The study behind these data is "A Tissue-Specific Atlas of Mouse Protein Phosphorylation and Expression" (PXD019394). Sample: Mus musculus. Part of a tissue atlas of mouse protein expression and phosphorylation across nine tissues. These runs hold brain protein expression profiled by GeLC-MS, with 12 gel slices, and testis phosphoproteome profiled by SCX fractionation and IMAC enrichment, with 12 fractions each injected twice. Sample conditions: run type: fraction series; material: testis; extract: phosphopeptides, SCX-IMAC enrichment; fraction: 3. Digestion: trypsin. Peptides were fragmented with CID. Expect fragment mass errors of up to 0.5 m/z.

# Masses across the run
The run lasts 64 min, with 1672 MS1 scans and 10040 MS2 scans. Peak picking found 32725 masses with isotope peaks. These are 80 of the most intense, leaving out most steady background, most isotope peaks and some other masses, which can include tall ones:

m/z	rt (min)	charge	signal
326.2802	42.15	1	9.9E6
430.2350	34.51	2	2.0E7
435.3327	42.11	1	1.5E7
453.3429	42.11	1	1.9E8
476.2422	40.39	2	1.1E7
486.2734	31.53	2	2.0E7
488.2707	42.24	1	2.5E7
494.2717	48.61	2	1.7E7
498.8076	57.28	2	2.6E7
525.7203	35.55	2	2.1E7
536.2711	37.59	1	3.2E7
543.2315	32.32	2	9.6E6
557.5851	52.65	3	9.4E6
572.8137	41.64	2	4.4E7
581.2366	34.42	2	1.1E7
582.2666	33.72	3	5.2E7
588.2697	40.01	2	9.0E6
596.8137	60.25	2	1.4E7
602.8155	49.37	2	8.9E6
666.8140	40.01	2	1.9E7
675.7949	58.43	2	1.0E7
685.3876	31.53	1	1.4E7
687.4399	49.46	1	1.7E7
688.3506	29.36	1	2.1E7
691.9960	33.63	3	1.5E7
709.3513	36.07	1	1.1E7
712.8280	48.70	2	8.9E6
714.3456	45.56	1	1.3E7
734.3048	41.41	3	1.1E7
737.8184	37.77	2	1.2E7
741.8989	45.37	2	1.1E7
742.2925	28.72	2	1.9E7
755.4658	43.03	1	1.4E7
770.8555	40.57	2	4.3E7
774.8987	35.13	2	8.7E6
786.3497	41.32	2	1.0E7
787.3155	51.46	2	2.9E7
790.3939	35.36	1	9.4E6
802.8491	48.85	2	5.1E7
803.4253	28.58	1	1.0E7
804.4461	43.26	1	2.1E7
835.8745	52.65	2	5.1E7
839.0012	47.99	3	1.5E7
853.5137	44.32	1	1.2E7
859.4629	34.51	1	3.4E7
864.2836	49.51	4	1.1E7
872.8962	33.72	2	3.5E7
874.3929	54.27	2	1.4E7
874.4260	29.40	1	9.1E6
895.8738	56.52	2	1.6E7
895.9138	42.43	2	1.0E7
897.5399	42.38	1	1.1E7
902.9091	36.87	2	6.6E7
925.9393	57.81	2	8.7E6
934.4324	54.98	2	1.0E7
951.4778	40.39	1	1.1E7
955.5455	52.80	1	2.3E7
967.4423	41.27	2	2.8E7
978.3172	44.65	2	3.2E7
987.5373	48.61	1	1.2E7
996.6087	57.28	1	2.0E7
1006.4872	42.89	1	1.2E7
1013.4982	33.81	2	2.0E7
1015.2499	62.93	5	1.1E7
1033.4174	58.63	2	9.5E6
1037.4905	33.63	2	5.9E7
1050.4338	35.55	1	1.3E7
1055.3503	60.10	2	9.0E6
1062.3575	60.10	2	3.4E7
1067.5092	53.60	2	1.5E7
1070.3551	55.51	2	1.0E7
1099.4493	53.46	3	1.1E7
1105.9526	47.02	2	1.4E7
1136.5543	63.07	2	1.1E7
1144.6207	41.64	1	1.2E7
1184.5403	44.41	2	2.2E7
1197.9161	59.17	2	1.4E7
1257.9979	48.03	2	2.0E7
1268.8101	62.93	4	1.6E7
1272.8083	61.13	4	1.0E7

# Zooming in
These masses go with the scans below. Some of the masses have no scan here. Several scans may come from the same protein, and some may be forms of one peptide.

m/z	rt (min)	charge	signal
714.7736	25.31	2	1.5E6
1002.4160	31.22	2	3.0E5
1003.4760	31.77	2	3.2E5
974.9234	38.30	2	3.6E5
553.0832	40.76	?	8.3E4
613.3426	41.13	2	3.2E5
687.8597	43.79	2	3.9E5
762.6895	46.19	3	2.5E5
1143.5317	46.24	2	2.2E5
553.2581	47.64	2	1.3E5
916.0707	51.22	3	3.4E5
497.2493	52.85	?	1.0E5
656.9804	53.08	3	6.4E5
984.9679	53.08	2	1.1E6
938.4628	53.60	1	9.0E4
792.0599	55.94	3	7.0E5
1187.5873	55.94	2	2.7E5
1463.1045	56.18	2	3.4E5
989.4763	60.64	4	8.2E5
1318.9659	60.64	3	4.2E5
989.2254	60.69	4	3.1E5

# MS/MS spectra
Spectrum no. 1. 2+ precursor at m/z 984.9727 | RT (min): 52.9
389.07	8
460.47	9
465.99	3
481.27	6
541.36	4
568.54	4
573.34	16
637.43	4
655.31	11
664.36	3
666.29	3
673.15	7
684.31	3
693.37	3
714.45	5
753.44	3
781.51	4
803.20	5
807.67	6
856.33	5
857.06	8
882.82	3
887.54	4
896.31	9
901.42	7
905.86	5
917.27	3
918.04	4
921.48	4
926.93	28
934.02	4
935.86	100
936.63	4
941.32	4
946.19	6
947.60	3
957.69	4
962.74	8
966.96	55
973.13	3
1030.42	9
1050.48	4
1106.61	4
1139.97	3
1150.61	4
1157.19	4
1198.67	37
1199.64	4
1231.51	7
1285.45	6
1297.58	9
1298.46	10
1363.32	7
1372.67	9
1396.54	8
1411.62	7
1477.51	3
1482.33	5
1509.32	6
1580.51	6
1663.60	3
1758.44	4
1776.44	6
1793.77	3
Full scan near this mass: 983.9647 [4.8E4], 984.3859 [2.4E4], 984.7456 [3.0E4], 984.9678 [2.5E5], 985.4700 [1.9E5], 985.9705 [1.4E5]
Candidate: ASVGS[Phospho]DSSPAEQTVLATLR
Confidence in the match: very likely, 90%
Not ruled out: ASVGSDS[Phospho]SPAEQTVLATLR [long shot, 5%]
Localization is not certain.
Identified fragments, taking the likeliest candidate: 389.07 (y3) | 460.47 (y4) | 573.34 (y5) | 901.42 (y8) | 1030.42 (y9) | 1198.67 (y11) | 1372.67 (y13) | 856.33 (y16++) | 905.86 (y17++) | 684.31 (b7) | 1297.58 (b13) | 1396.54 (b14) | 1580.51 (b16) | 655.31 (y6-NH3) | 1793.77 (y17-NH3) | 666.29 (b7-H2O) | 673.15 (b8-H3PO4) | 1298.46 (b14-H3PO4) | 1411.62 (b15-H3PO4) | 1663.60 (b17-H2O) | 935.86 (parent-H3PO4++)

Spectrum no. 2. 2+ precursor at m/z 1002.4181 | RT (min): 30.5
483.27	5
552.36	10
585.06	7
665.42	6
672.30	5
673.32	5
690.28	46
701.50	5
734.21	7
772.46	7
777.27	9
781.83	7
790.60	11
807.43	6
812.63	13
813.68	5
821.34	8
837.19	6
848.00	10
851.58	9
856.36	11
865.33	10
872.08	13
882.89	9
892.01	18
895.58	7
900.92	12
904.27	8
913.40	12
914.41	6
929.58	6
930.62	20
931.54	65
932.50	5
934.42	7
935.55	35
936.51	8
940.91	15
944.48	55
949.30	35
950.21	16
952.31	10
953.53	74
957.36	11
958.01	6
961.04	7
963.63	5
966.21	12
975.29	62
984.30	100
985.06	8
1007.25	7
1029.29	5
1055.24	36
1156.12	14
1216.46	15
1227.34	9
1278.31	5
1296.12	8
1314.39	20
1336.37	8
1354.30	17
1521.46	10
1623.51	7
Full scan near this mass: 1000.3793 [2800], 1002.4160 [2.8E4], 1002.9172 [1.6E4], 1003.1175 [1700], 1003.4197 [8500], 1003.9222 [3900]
Candidate: KPASVS[Phospho]PTT[Phospho]PTSPTEGEAS
Confidence in the match: toss-up, 40%
Not ruled out: KPASVS[Phospho]PTTPTS[Phospho]PTEGEAS [long shot, 25%]; KPASVS[Phospho]PTTPT[Phospho]SPTEGEAS [long shot, 20%]
Localization is not certain.
Identified fragments, taking the likeliest candidate: 690.28 (y7) | 777.27 (y8) | 975.29 (y10) | 1156.12 (y11) | 1354.30 (y13) | 1521.46 (y14) | 483.27 (b5) | 1029.29 (b9) | 1227.34 (b11) | 1314.39 (b12) | 821.34 (b15++) | 672.30 (y7-H2O) | 957.36 (y10-H2O) | 1336.37 (y13-H2O) | 552.36 (b6-H3PO4) | 931.54 (b9-H3PO4) | 1216.46 (b12-H3PO4) | 1623.51 (b15-H2O) | 772.46 (b15-H3PO4++) | 865.33 (b17-H3PO4++) | 900.92 (b18-H3PO4++) | 953.53 (parent-H3PO4++) | 932.50 (b9-H3PO4 iso1)

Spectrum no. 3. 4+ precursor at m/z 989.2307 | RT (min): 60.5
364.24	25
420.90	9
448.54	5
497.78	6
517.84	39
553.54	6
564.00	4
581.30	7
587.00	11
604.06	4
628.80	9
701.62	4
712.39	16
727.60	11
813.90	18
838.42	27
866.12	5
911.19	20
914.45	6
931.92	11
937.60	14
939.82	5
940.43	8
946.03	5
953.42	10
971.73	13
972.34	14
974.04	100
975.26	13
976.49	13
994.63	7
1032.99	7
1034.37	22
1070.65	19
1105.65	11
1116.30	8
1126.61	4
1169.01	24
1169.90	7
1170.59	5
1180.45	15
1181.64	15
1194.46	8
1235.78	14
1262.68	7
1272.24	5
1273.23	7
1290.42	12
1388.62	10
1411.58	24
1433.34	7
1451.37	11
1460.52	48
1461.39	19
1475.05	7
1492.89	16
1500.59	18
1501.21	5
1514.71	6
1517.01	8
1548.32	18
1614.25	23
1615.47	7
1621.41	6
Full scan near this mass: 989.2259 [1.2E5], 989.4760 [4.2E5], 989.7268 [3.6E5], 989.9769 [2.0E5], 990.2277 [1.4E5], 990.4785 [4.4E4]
Candidate: FTSSQTQS[Phospho]PTPPKPPS[Phospho]PSFELGLSNFPPLPGAAGNLK
Confidence in the match: long shot, 15%
Not ruled out: FTSSQTQS[Phospho]PT[Phospho]PPKPPSPSFELGLSNFPPLPGAAGNLK [long shot, 10%]; FTSS[Phospho]QTQS[Phospho]PTPPKPPSPSFELGLSNFPPLPGAAGNLK [long shot, 5%]; FTS[Phospho]SQTQS[Phospho]PTPPKPPSPSFELGLSNFPPLPGAAGNLK [long shot, 5%]
Localization is not certain.
Identified fragments, taking the likeliest candidate: 727.60 (y8) | 364.24 (y8++) | 420.90 (y9++) | 937.60 (y10) | 1034.37 (y11) | 517.84 (y11++) | 971.73 (y19++) | 866.12 (b16-H3PO4++) | 914.45 (b17-H3PO4++) | 1411.58 (b26-H3PO4++) | 1460.52 (b26++ or b27-H3PO4++) | 1500.59 (b27-NH3++ or b27-H2O++) | 1614.25 (b29++ or b30-H3PO4++)

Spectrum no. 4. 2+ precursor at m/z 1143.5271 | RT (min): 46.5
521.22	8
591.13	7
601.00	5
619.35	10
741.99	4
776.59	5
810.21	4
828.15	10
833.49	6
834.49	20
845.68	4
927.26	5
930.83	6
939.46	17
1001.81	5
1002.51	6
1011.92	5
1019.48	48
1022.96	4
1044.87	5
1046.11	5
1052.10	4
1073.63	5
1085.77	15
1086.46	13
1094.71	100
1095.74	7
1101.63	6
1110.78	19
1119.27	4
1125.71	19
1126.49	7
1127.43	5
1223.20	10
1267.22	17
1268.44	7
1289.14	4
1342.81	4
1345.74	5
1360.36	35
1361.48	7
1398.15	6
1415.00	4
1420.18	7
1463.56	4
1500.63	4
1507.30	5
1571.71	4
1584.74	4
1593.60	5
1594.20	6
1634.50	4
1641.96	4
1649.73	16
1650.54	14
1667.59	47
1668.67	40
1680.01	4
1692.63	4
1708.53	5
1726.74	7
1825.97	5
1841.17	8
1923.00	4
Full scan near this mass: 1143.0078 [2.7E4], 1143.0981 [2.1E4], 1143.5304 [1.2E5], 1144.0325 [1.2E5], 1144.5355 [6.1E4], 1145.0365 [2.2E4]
Candidate: SPGS[Phospho]PLPPLPEDGEGSEVINSK
Confidence in the match: likely, 80%
Not ruled out: S[Phospho]PGSPLPPLPEDGEGSEVINSK [long shot, 10%]
Localization is not certain.
Identified fragments, taking the likeliest candidate: 833.49 (y8) | 1019.48 (y10) | 1360.36 (y13) | 1667.59 (y16) | 834.49 (y16++) | 939.46 (y18++) | 1022.96 (y19++) | 619.35 (b6) | 1267.22 (b12) | 1649.73 (y16-H2O) | 521.22 (b6-H3PO4) | 601.00 (b6-H2O) | 828.15 (b9-H3PO4) | 1708.53 (b17-H2O) | 591.13 (a6) | 1094.71 (parent-H3PO4++) | 1361.48 (y13 iso1) | 1650.54 (y16-H2O iso1) | 1668.67 (y16 iso1)

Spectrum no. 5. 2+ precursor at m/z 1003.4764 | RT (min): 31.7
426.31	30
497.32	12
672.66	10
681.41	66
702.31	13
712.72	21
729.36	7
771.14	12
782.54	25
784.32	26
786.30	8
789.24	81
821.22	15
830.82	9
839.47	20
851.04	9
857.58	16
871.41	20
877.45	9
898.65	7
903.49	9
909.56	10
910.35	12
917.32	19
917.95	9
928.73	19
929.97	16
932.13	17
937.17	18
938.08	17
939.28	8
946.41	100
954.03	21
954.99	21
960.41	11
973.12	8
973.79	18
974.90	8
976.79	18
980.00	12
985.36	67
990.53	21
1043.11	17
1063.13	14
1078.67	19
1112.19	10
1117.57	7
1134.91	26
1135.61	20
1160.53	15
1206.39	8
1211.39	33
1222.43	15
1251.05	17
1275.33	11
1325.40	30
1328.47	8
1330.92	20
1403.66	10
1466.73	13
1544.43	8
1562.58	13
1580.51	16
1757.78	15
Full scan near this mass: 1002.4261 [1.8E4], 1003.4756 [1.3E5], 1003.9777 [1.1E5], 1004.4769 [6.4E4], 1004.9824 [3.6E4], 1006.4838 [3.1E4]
Candidate: [Carbamyl]-AGGGAGGGGGAASGPAAGTPSAPGPR
Confidence in the match: toss-up, 40%
Not ruled out: none found
Identified fragments: 426.31 (y4) | 497.32 (y5) | 681.41 (y7) | 782.54 (y8) | 839.47 (y9) | 1078.67 (y12) | 1135.61 (y13) | 917.95 (y24++) | 946.41 (y25++) | 784.32 (b12) | 871.41 (b13) | 1117.57 (y13-H2O) | 1206.39 (b18-H2O) | 910.35 (b14-H2O or y10)

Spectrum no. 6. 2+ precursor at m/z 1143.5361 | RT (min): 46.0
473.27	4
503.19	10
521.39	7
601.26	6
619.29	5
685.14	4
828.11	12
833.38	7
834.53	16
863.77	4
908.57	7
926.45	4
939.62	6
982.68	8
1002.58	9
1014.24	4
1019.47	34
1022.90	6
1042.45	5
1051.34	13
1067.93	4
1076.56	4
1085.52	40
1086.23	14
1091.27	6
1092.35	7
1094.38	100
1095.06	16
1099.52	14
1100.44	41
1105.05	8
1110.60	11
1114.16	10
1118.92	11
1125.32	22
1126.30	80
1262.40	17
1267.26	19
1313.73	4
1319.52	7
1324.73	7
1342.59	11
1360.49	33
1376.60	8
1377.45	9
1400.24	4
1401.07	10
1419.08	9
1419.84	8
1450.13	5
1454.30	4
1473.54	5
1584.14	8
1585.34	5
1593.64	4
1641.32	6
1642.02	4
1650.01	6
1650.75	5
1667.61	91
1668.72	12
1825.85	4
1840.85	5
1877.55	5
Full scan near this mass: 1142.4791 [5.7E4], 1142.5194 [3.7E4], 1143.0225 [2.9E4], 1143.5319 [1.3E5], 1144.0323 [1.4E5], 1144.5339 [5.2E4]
Candidate: SPGS[Phospho]PLPPLPEDGEGSEVINSK
Confidence in the match: near certain, 98%
Not ruled out: none found
Identified fragments: 833.38 (y8) | 1019.47 (y10) | 1360.49 (y13) | 1473.54 (y14) | 1667.61 (y16) | 834.53 (y16++) | 939.62 (y18++) | 1022.90 (y19++) | 1100.44 (y21++) | 619.29 (b6) | 926.45 (b9) | 1267.26 (b12) | 1825.85 (b18) | 1342.59 (y13-H2O) | 1650.75 (y16-NH3) | 1002.58 (y20-H3PO4++) | 521.39 (b6-H3PO4) | 601.26 (b6-H2O) | 828.11 (b9-H3PO4) | 1840.85 (b19-H3PO4) | 1051.34 (y20++ or y21-H3PO4++) | 1094.38 (parent-H3PO4++) | 1668.72 (y16 iso1)

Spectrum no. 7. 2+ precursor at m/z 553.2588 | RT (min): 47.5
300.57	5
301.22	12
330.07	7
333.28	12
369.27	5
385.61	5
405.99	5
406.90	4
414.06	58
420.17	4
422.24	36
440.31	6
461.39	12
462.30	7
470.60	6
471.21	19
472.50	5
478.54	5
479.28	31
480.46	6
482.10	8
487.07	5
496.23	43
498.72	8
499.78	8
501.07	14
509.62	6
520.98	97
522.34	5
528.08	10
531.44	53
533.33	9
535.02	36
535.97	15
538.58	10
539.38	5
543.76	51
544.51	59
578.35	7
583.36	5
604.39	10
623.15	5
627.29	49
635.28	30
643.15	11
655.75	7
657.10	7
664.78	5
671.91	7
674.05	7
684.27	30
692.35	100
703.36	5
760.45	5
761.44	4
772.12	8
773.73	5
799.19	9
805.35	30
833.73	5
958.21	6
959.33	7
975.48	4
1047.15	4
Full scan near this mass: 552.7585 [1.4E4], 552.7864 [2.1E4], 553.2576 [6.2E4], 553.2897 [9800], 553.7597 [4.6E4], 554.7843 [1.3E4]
Candidate: [Carbamyl]-AWIGGVGDC[Carbamidomethyl]K
Confidence in the match: very likely, 90%
Not ruled out: none found
Identified fragments: 422.24 (y3) | 479.28 (y4) | 578.35 (y5) | 635.28 (y6) | 692.35 (y7) | 805.35 (y8) | 496.23 (y9++) | 301.22 (b2) | 414.06 (b3) | 471.21 (b4) | 528.08 (b5) | 627.29 (b6) | 684.27 (b7) | 799.19 (b8) | 959.33 (b9) | 544.51 (parent-H2O++) | 480.46 (y4 iso1)

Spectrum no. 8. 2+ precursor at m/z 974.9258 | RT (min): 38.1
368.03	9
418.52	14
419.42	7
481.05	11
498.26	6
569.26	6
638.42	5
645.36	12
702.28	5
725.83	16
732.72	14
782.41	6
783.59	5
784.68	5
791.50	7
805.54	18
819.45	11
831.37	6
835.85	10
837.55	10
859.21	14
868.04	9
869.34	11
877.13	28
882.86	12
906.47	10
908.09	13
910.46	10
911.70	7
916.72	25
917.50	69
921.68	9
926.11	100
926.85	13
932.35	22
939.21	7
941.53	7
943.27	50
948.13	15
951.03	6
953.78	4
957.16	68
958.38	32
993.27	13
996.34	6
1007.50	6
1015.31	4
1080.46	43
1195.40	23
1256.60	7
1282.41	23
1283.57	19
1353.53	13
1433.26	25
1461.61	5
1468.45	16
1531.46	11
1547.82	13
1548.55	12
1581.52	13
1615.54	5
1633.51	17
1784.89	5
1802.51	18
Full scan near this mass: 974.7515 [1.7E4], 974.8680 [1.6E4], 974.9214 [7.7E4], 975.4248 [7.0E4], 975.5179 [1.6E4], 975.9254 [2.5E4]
Candidate: S[Phospho]AELDASDSSSSSNLSLAK
Confidence in the match: very likely, 95%
Not ruled out: none found
Identified fragments: 645.36 (y6) | 819.45 (y8) | 906.47 (y9) | 993.27 (y10) | 1080.46 (y11) | 1195.40 (y12) | 1282.41 (y13) | 1353.53 (y14) | 1468.45 (y15) | 1581.52 (y16) | 791.50 (y16++) | 368.03 (b3) | 481.05 (b4) | 869.34 (b8) | 1531.46 (b15) | 1802.51 (b18) | 782.41 (y16-H2O++) | 498.26 (b5-H3PO4) | 569.26 (b6-H3PO4) | 939.21 (b9-NH3) | 1433.26 (b15-H3PO4) | 1633.51 (b17-H3PO4) | 1015.31 (a10) | 926.11 (parent-H3PO4++) | 1283.57 (y13 iso1)

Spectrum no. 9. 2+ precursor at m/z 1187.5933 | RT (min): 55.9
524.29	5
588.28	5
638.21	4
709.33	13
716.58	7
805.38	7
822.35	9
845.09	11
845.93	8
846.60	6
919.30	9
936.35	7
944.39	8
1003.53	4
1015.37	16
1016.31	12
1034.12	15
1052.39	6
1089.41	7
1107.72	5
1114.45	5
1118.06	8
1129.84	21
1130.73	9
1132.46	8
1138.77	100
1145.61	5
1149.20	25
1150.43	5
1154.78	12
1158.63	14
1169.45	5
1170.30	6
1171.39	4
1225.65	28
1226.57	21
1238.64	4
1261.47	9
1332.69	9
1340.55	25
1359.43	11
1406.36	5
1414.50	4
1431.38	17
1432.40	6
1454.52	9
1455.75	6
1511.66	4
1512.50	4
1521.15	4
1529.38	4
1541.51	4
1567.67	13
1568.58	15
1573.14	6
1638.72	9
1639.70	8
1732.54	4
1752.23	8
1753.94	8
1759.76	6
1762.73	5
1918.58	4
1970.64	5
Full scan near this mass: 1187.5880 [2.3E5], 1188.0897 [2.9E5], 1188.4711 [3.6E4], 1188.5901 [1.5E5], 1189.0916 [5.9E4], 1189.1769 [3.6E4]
Candidate: AAQAS[Phospho]LNALNDPIAVEQALQEK
Confidence in the match: near certain, 99%
Not ruled out: none found
Identified fragments: 588.28 (y5) | 944.39 (y8) | 1015.37 (y9) | 1225.65 (y11) | 1340.55 (y12) | 1454.52 (y13) | 1567.67 (y14) | 1638.72 (y15) | 1052.39 (y19++) | 1034.12 (b10) | 1149.20 (b11) | 1359.43 (b13) | 1003.53 (y19-H3PO4++) | 524.29 (b6-H3PO4) | 638.21 (b7-H3PO4) | 709.33 (b8-H3PO4) | 822.35 (b9-H3PO4) | 936.35 (b10-H3PO4) | 1132.46 (b11-NH3) | 1261.47 (b13-H3PO4) | 1511.66 (b15-H2O) | 1512.50 (b15-NH3) | 1759.76 (b18-H3PO4) | 1138.77 (parent-H3PO4++) | 1226.57 (y11 iso1) | 1568.58 (y14 iso1) | 1639.70 (y15 iso1)

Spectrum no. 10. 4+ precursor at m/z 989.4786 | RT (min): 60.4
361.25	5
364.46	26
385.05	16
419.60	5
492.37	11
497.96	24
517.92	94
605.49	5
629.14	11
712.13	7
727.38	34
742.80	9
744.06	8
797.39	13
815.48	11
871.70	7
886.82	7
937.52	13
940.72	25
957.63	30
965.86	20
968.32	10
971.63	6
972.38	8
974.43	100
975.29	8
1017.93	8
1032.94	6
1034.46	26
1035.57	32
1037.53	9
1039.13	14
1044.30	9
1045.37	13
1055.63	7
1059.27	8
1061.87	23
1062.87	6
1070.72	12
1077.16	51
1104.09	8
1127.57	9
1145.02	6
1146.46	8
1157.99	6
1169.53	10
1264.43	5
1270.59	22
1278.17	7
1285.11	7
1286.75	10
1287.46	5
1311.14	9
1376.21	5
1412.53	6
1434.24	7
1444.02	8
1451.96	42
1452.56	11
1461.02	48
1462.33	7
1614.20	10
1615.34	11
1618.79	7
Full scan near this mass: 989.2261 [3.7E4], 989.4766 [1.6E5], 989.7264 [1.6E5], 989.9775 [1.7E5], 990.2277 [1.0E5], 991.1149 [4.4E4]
Candidate: FTSSQTQS[Phospho]PTPPKPPS[Phospho]PSFELGLSNFPPLPGAAGNLK with an M+1 precursor
Confidence in the match: long shot, 15%
Not ruled out: FTSSQTQS[Phospho]PT[Phospho]PPKPPSPSFELGLSNFPPLPGAAGNLK with an M+1 precursor [long shot, 10%]; FTSS[Phospho]QTQS[Phospho]PTPPKPPSPSFELGLSNFPPLPGAAGNLK with an M+1 precursor [long shot, 10%]; FTS[Phospho]SQTQS[Phospho]PTPPKPPSPSFELGLSNFPPLPGAAGNLK with an M+1 precursor [long shot, 5%]
Localization is not certain.
Identified fragments, taking the likeliest candidate: 727.38 (y8) | 364.46 (y8++) | 937.52 (y10) | 1034.46 (y11) | 517.92 (y11++) | 971.63 (y19++) | 1044.30 (b9) | 1145.02 (b20++) | 1286.75 (b23++) | 1461.02 (b26++) | 1614.20 (b29++ or b30-H3PO4++)

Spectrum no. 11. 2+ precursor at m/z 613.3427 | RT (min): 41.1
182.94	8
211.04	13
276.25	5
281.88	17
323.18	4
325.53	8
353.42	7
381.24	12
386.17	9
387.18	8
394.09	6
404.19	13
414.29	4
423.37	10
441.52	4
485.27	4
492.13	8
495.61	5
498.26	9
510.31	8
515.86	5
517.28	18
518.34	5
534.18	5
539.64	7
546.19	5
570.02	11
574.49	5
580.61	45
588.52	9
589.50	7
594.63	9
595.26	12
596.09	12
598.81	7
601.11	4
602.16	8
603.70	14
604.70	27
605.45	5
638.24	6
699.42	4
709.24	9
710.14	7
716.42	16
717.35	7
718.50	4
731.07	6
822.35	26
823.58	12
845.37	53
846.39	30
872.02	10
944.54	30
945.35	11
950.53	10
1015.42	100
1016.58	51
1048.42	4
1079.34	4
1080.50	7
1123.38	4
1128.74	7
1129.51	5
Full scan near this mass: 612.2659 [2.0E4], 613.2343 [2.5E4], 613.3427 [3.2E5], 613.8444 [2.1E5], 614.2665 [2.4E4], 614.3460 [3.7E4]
Relative to scan 9, this peptide measures about 1148.50 Da lighter. Shared peaks include scan 9's y5, y8 and y9. Moved by the same mass: scan 9's b13 to 211.04 (b2 here).
Candidate: PIAVEQALQEK
Confidence in the match: near certain, 99%
Not ruled out: none found
Identified fragments: 276.25 (y2) | 404.19 (y3) | 517.28 (y4) | 588.52 (y5) | 716.42 (y6) | 845.37 (y7) | 423.37 (y7++) | 944.54 (y8) | 1015.42 (y9) | 1128.74 (y10) | 211.04 (b2) | 381.24 (b4) | 510.31 (b5) | 638.24 (b6) | 709.24 (b7) | 822.35 (b8) | 950.53 (b9) | 386.17 (y3-H2O) | 699.42 (y6-NH3) | 492.13 (b5-H2O) | 518.34 (y4 iso1) | 717.35 (y6 iso1) | 846.39 (y7 iso1) | 945.35 (y8 iso1) | 1016.58 (y9 iso1)

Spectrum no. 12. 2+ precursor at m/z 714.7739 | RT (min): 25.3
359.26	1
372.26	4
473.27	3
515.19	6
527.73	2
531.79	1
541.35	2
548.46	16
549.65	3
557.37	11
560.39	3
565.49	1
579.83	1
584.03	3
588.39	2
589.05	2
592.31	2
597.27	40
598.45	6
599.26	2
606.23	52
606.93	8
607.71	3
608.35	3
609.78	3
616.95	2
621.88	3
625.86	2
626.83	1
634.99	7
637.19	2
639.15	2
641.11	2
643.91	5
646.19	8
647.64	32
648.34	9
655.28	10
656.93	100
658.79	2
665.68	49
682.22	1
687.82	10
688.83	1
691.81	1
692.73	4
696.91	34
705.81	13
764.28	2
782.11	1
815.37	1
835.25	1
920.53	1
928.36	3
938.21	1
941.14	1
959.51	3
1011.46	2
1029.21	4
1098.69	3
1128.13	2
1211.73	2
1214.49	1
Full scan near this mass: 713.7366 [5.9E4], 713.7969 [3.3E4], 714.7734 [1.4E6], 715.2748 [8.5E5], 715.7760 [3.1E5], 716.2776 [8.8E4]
Candidate: no peptide assigned

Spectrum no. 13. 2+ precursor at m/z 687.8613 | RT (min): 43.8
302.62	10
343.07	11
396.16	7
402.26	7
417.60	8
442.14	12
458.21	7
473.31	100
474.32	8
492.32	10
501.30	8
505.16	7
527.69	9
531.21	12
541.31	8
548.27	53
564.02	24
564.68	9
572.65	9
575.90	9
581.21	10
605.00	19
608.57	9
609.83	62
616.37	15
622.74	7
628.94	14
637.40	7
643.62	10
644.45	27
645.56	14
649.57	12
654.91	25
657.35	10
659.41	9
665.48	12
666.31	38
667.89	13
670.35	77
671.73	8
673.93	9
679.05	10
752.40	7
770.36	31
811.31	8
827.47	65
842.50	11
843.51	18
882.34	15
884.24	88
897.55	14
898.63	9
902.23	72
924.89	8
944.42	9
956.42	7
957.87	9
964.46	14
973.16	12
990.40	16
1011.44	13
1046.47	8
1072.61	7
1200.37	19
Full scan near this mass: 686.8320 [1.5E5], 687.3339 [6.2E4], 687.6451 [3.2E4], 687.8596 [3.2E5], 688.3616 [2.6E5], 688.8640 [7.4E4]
Candidate: [Carbamyl]-LGGNYGPTVAVQR
Confidence in the match: very likely, 85%
Not ruled out: none found
Identified fragments: 402.26 (y3) | 473.31 (y4) | 770.36 (y7) | 827.47 (y8) | 990.40 (y9) | 581.21 (y11++) | 609.83 (y12++) | 548.27 (b5) | 605.00 (b6) | 902.23 (b9) | 973.16 (b10) | 1072.61 (b11) | 1200.37 (b12) | 752.40 (y7-H2O) | 531.21 (b5-NH3) | 884.24 (b9-H2O) | 956.42 (b10-NH3) | 679.05 (parent-H2O++) | 474.32 (y4 iso1)

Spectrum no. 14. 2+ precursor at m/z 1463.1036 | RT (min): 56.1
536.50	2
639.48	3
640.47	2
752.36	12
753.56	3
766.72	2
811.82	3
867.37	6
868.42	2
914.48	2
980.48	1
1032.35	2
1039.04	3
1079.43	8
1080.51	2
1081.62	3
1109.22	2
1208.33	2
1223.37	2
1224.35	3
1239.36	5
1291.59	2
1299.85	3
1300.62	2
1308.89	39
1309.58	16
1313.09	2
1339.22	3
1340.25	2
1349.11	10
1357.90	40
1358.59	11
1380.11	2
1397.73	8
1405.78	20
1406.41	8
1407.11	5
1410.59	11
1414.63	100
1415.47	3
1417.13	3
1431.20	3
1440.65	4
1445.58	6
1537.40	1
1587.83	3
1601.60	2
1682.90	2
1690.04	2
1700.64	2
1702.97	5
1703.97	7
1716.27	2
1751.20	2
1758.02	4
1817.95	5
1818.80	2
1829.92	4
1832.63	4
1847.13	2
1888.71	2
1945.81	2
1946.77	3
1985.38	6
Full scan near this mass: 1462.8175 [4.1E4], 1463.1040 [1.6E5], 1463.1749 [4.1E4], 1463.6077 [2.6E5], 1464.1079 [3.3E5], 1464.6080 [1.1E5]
Candidate: NPPPQDYES[Phospho]DDESYEVLDLTEYAR
Confidence in the match: toss-up, 55%
Not ruled out: NPPPQDY[Phospho]ESDDESYEVLDLTEYAR [toss-up, 40%]
Localization is not certain.
Identified fragments, taking the likeliest candidate: 639.48 (y5) | 752.36 (y6) | 867.37 (y7) | 980.48 (y8) | 1079.43 (y9) | 1587.83 (y13) | 1817.95 (y15) | 1357.90 (y22++) | 1405.78 (y23++) | 1223.37 (b10) | 1945.81 (b16) | 1440.65 (y12-H2O) | 1308.89 (y21++ or y22-H3PO4++) | 753.56 (y6 iso1) | 868.42 (y7 iso1) | 1818.80 (y15 iso1) | 1946.77 (b16 iso1)

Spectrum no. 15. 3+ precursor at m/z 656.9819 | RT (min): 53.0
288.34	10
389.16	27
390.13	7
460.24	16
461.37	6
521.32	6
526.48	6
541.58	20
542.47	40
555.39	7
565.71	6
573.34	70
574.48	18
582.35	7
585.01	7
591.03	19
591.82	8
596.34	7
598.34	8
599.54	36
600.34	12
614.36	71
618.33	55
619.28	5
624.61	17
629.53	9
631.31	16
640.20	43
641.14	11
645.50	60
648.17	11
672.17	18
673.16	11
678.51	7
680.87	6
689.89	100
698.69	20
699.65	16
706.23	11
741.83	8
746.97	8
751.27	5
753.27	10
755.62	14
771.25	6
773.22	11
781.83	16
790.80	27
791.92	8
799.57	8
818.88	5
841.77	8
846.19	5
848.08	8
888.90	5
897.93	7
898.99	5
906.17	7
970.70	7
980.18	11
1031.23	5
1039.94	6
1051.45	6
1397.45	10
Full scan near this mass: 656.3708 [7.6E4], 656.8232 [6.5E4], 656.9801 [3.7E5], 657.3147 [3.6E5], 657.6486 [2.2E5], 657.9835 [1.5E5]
Candidate: ASVGS[Phospho]DSSPAEQTVLATLR
Confidence in the match: toss-up, 50%
Not ruled out: AS[Phospho]VGSDSSPAEQTVLATLR [long shot, 35%]; ASVGSDS[Phospho]SPAEQTVLATLR [long shot, 10%]; ASVGSDSS[Phospho]PAEQTVLATLR [long shot, 5%]
Localization is not certain.
Identified fragments, taking the likeliest candidate: 389.16 (y3) | 460.24 (y4) | 573.34 (y5) | 599.54 (y11++) | 771.25 (b8) | 698.69 (b14++) | 755.62 (b15++) | 790.80 (b16++) | 841.77 (b17++) | 897.93 (b18++) | 542.47 (y10-H2O++) | 818.88 (y15-H2O++) | 640.20 (b13-H2O++) | 689.89 (b14-H2O++) | 706.23 (b15-H3PO4++) | 741.83 (b16-H3PO4++) | 781.83 (b16-H2O++) | 888.90 (b18-H2O++) | 624.61 (parent-H3PO4+++) | 390.13 (y3 iso1) | 461.37 (y4 iso1) | 574.48 (y5 iso1)

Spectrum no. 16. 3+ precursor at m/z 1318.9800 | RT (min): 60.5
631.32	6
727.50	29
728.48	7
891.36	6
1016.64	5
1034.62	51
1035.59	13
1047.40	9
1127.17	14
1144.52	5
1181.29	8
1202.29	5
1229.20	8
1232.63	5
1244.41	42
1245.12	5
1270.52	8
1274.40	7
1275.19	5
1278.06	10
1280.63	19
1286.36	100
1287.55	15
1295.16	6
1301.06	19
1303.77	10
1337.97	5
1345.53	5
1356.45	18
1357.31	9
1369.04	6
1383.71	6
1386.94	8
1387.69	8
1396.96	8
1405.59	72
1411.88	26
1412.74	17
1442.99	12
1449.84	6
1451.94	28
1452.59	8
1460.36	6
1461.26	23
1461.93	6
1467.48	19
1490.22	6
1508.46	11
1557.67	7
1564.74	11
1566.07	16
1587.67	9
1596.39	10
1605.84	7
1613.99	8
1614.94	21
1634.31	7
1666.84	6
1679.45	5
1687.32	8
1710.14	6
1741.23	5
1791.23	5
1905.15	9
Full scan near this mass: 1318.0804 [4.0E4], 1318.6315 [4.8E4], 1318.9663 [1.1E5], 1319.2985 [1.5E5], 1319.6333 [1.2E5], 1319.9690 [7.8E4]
Candidate: FTSSQTQS[Phospho]PTPPKPPS[Phospho]PSFELGLSNFPPLPGAAGNLK with an M+1 precursor
Confidence in the match: long shot, 20%
Not ruled out: FTSSQTQS[Phospho]PTPPKPPSPSFELGLS[Phospho]NFPPLPGAAGNLK with an M+1 precursor [long shot, 20%]; FTSSQTQSPT[Phospho]PPKPPS[Phospho]PSFELGLSN[Deamidated]FPPLPGAAGNLK [long shot, 20%]
Identified fragments, taking the likeliest candidate: 727.50 (y8) | 1034.62 (y11) | 1244.41 (y24++) | 1405.59 (y27++) | 1587.67 (y30++) | 1467.48 (b13) | 1564.74 (b14) | 1557.67 (b28++) | 1016.64 (y11-H2O) | 1047.40 (b10-H3PO4) | 1144.52 (b11-H3PO4) | 1181.29 (b22-H3PO4++) | 1337.97 (b25-H3PO4++) | 1411.88 (b26-H3PO4++) | 1451.94 (b26-H2O++) | 1460.36 (b27-H3PO4++) | 1613.99 (b30-H3PO4++) | 1278.06 (b23-NH3++ or b23-H2O++) | 1356.45 (y27-H3PO4++ or y26++) | 1286.36 (parent-H3PO4+++) | 728.48 (y8 iso1) | 1035.59 (y11 iso1)

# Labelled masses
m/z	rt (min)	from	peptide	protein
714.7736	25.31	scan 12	unlabelled	-
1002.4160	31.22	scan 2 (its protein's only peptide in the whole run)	KPASVS[Phospho]PTT[Phospho]PTSPTEGEAS (site uncertain)	Dync1li1 (rests on one peptide)
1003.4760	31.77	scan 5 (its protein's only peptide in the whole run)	[Carbamyl]-AGGGAGGGGGAASGPAAGTPSAPGPR (only a guess)	a variant or close relative of Ybx2, if the peptide is right (rests on one peptide)
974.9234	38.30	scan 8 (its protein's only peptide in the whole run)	S[Phospho]AELDASDSSSSSNLSLAK	Mark3 (rests on one peptide)
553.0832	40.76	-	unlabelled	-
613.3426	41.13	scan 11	PIAVEQALQEK	Utrn
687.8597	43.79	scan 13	[Carbamyl]-LGGNYGPTVAVQR	Bcat2
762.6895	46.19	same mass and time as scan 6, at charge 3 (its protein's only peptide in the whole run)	SPGS[Phospho]PLPPLPEDGEGSEVINSK	Lin37 (rests on one peptide)
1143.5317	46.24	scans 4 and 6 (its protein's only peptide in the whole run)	SPGS[Phospho]PLPPLPEDGEGSEVINSK	Lin37 (rests on one peptide)
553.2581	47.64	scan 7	[Carbamyl]-AWIGGVGDC[Carbamidomethyl]K	Bcat2
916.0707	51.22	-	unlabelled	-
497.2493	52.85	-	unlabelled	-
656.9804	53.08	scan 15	ASVGS[Phospho]DSSPAEQTVLATLR (site uncertain)	Shcbp1l
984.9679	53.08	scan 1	ASVGS[Phospho]DSSPAEQTVLATLR (site uncertain)	Shcbp1l
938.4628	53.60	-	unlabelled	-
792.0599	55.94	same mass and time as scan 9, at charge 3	AAQAS[Phospho]LNALNDPIAVEQALQEK	Utrn
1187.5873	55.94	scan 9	AAQAS[Phospho]LNALNDPIAVEQALQEK	Utrn
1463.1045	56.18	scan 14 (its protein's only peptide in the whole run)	NPPPQDYES[Phospho]DDESYEVLDLTEYAR (site uncertain)	Fundc1 (rests on one peptide)
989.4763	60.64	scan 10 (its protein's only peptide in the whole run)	FTSSQTQS[Phospho]PTPPKPPS[Phospho]PSFELGLSNFPPLPGAAGNLK with an M+1 precursor (only a guess)	Larp4b, if the peptide is right (rests on one peptide)
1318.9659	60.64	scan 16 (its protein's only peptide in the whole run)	FTSSQTQS[Phospho]PTPPKPPS[Phospho]PSFELGLSNFPPLPGAAGNLK with an M+1 precursor (only a guess)	Larp4b, if the peptide is right (rests on one peptide)
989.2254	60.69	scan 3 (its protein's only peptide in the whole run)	FTSSQTQS[Phospho]PTPPKPPS[Phospho]PSFELGLSNFPPLPGAAGNLK (only a guess)	Larp4b, if the peptide is right (rests on one peptide)

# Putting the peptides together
- Scans 7 and 13: 2 peptides of Branched-chain-amino-acid aminotransferase, mitochondrial (Bcat2, O35855). These scans cover residues 221-243 of its 393 residues.
- Scans 9 and 11: 2 peptides of Utrophin (Utrn, E9Q6R7). These scans cover residues 929-950 of its 3430 residues.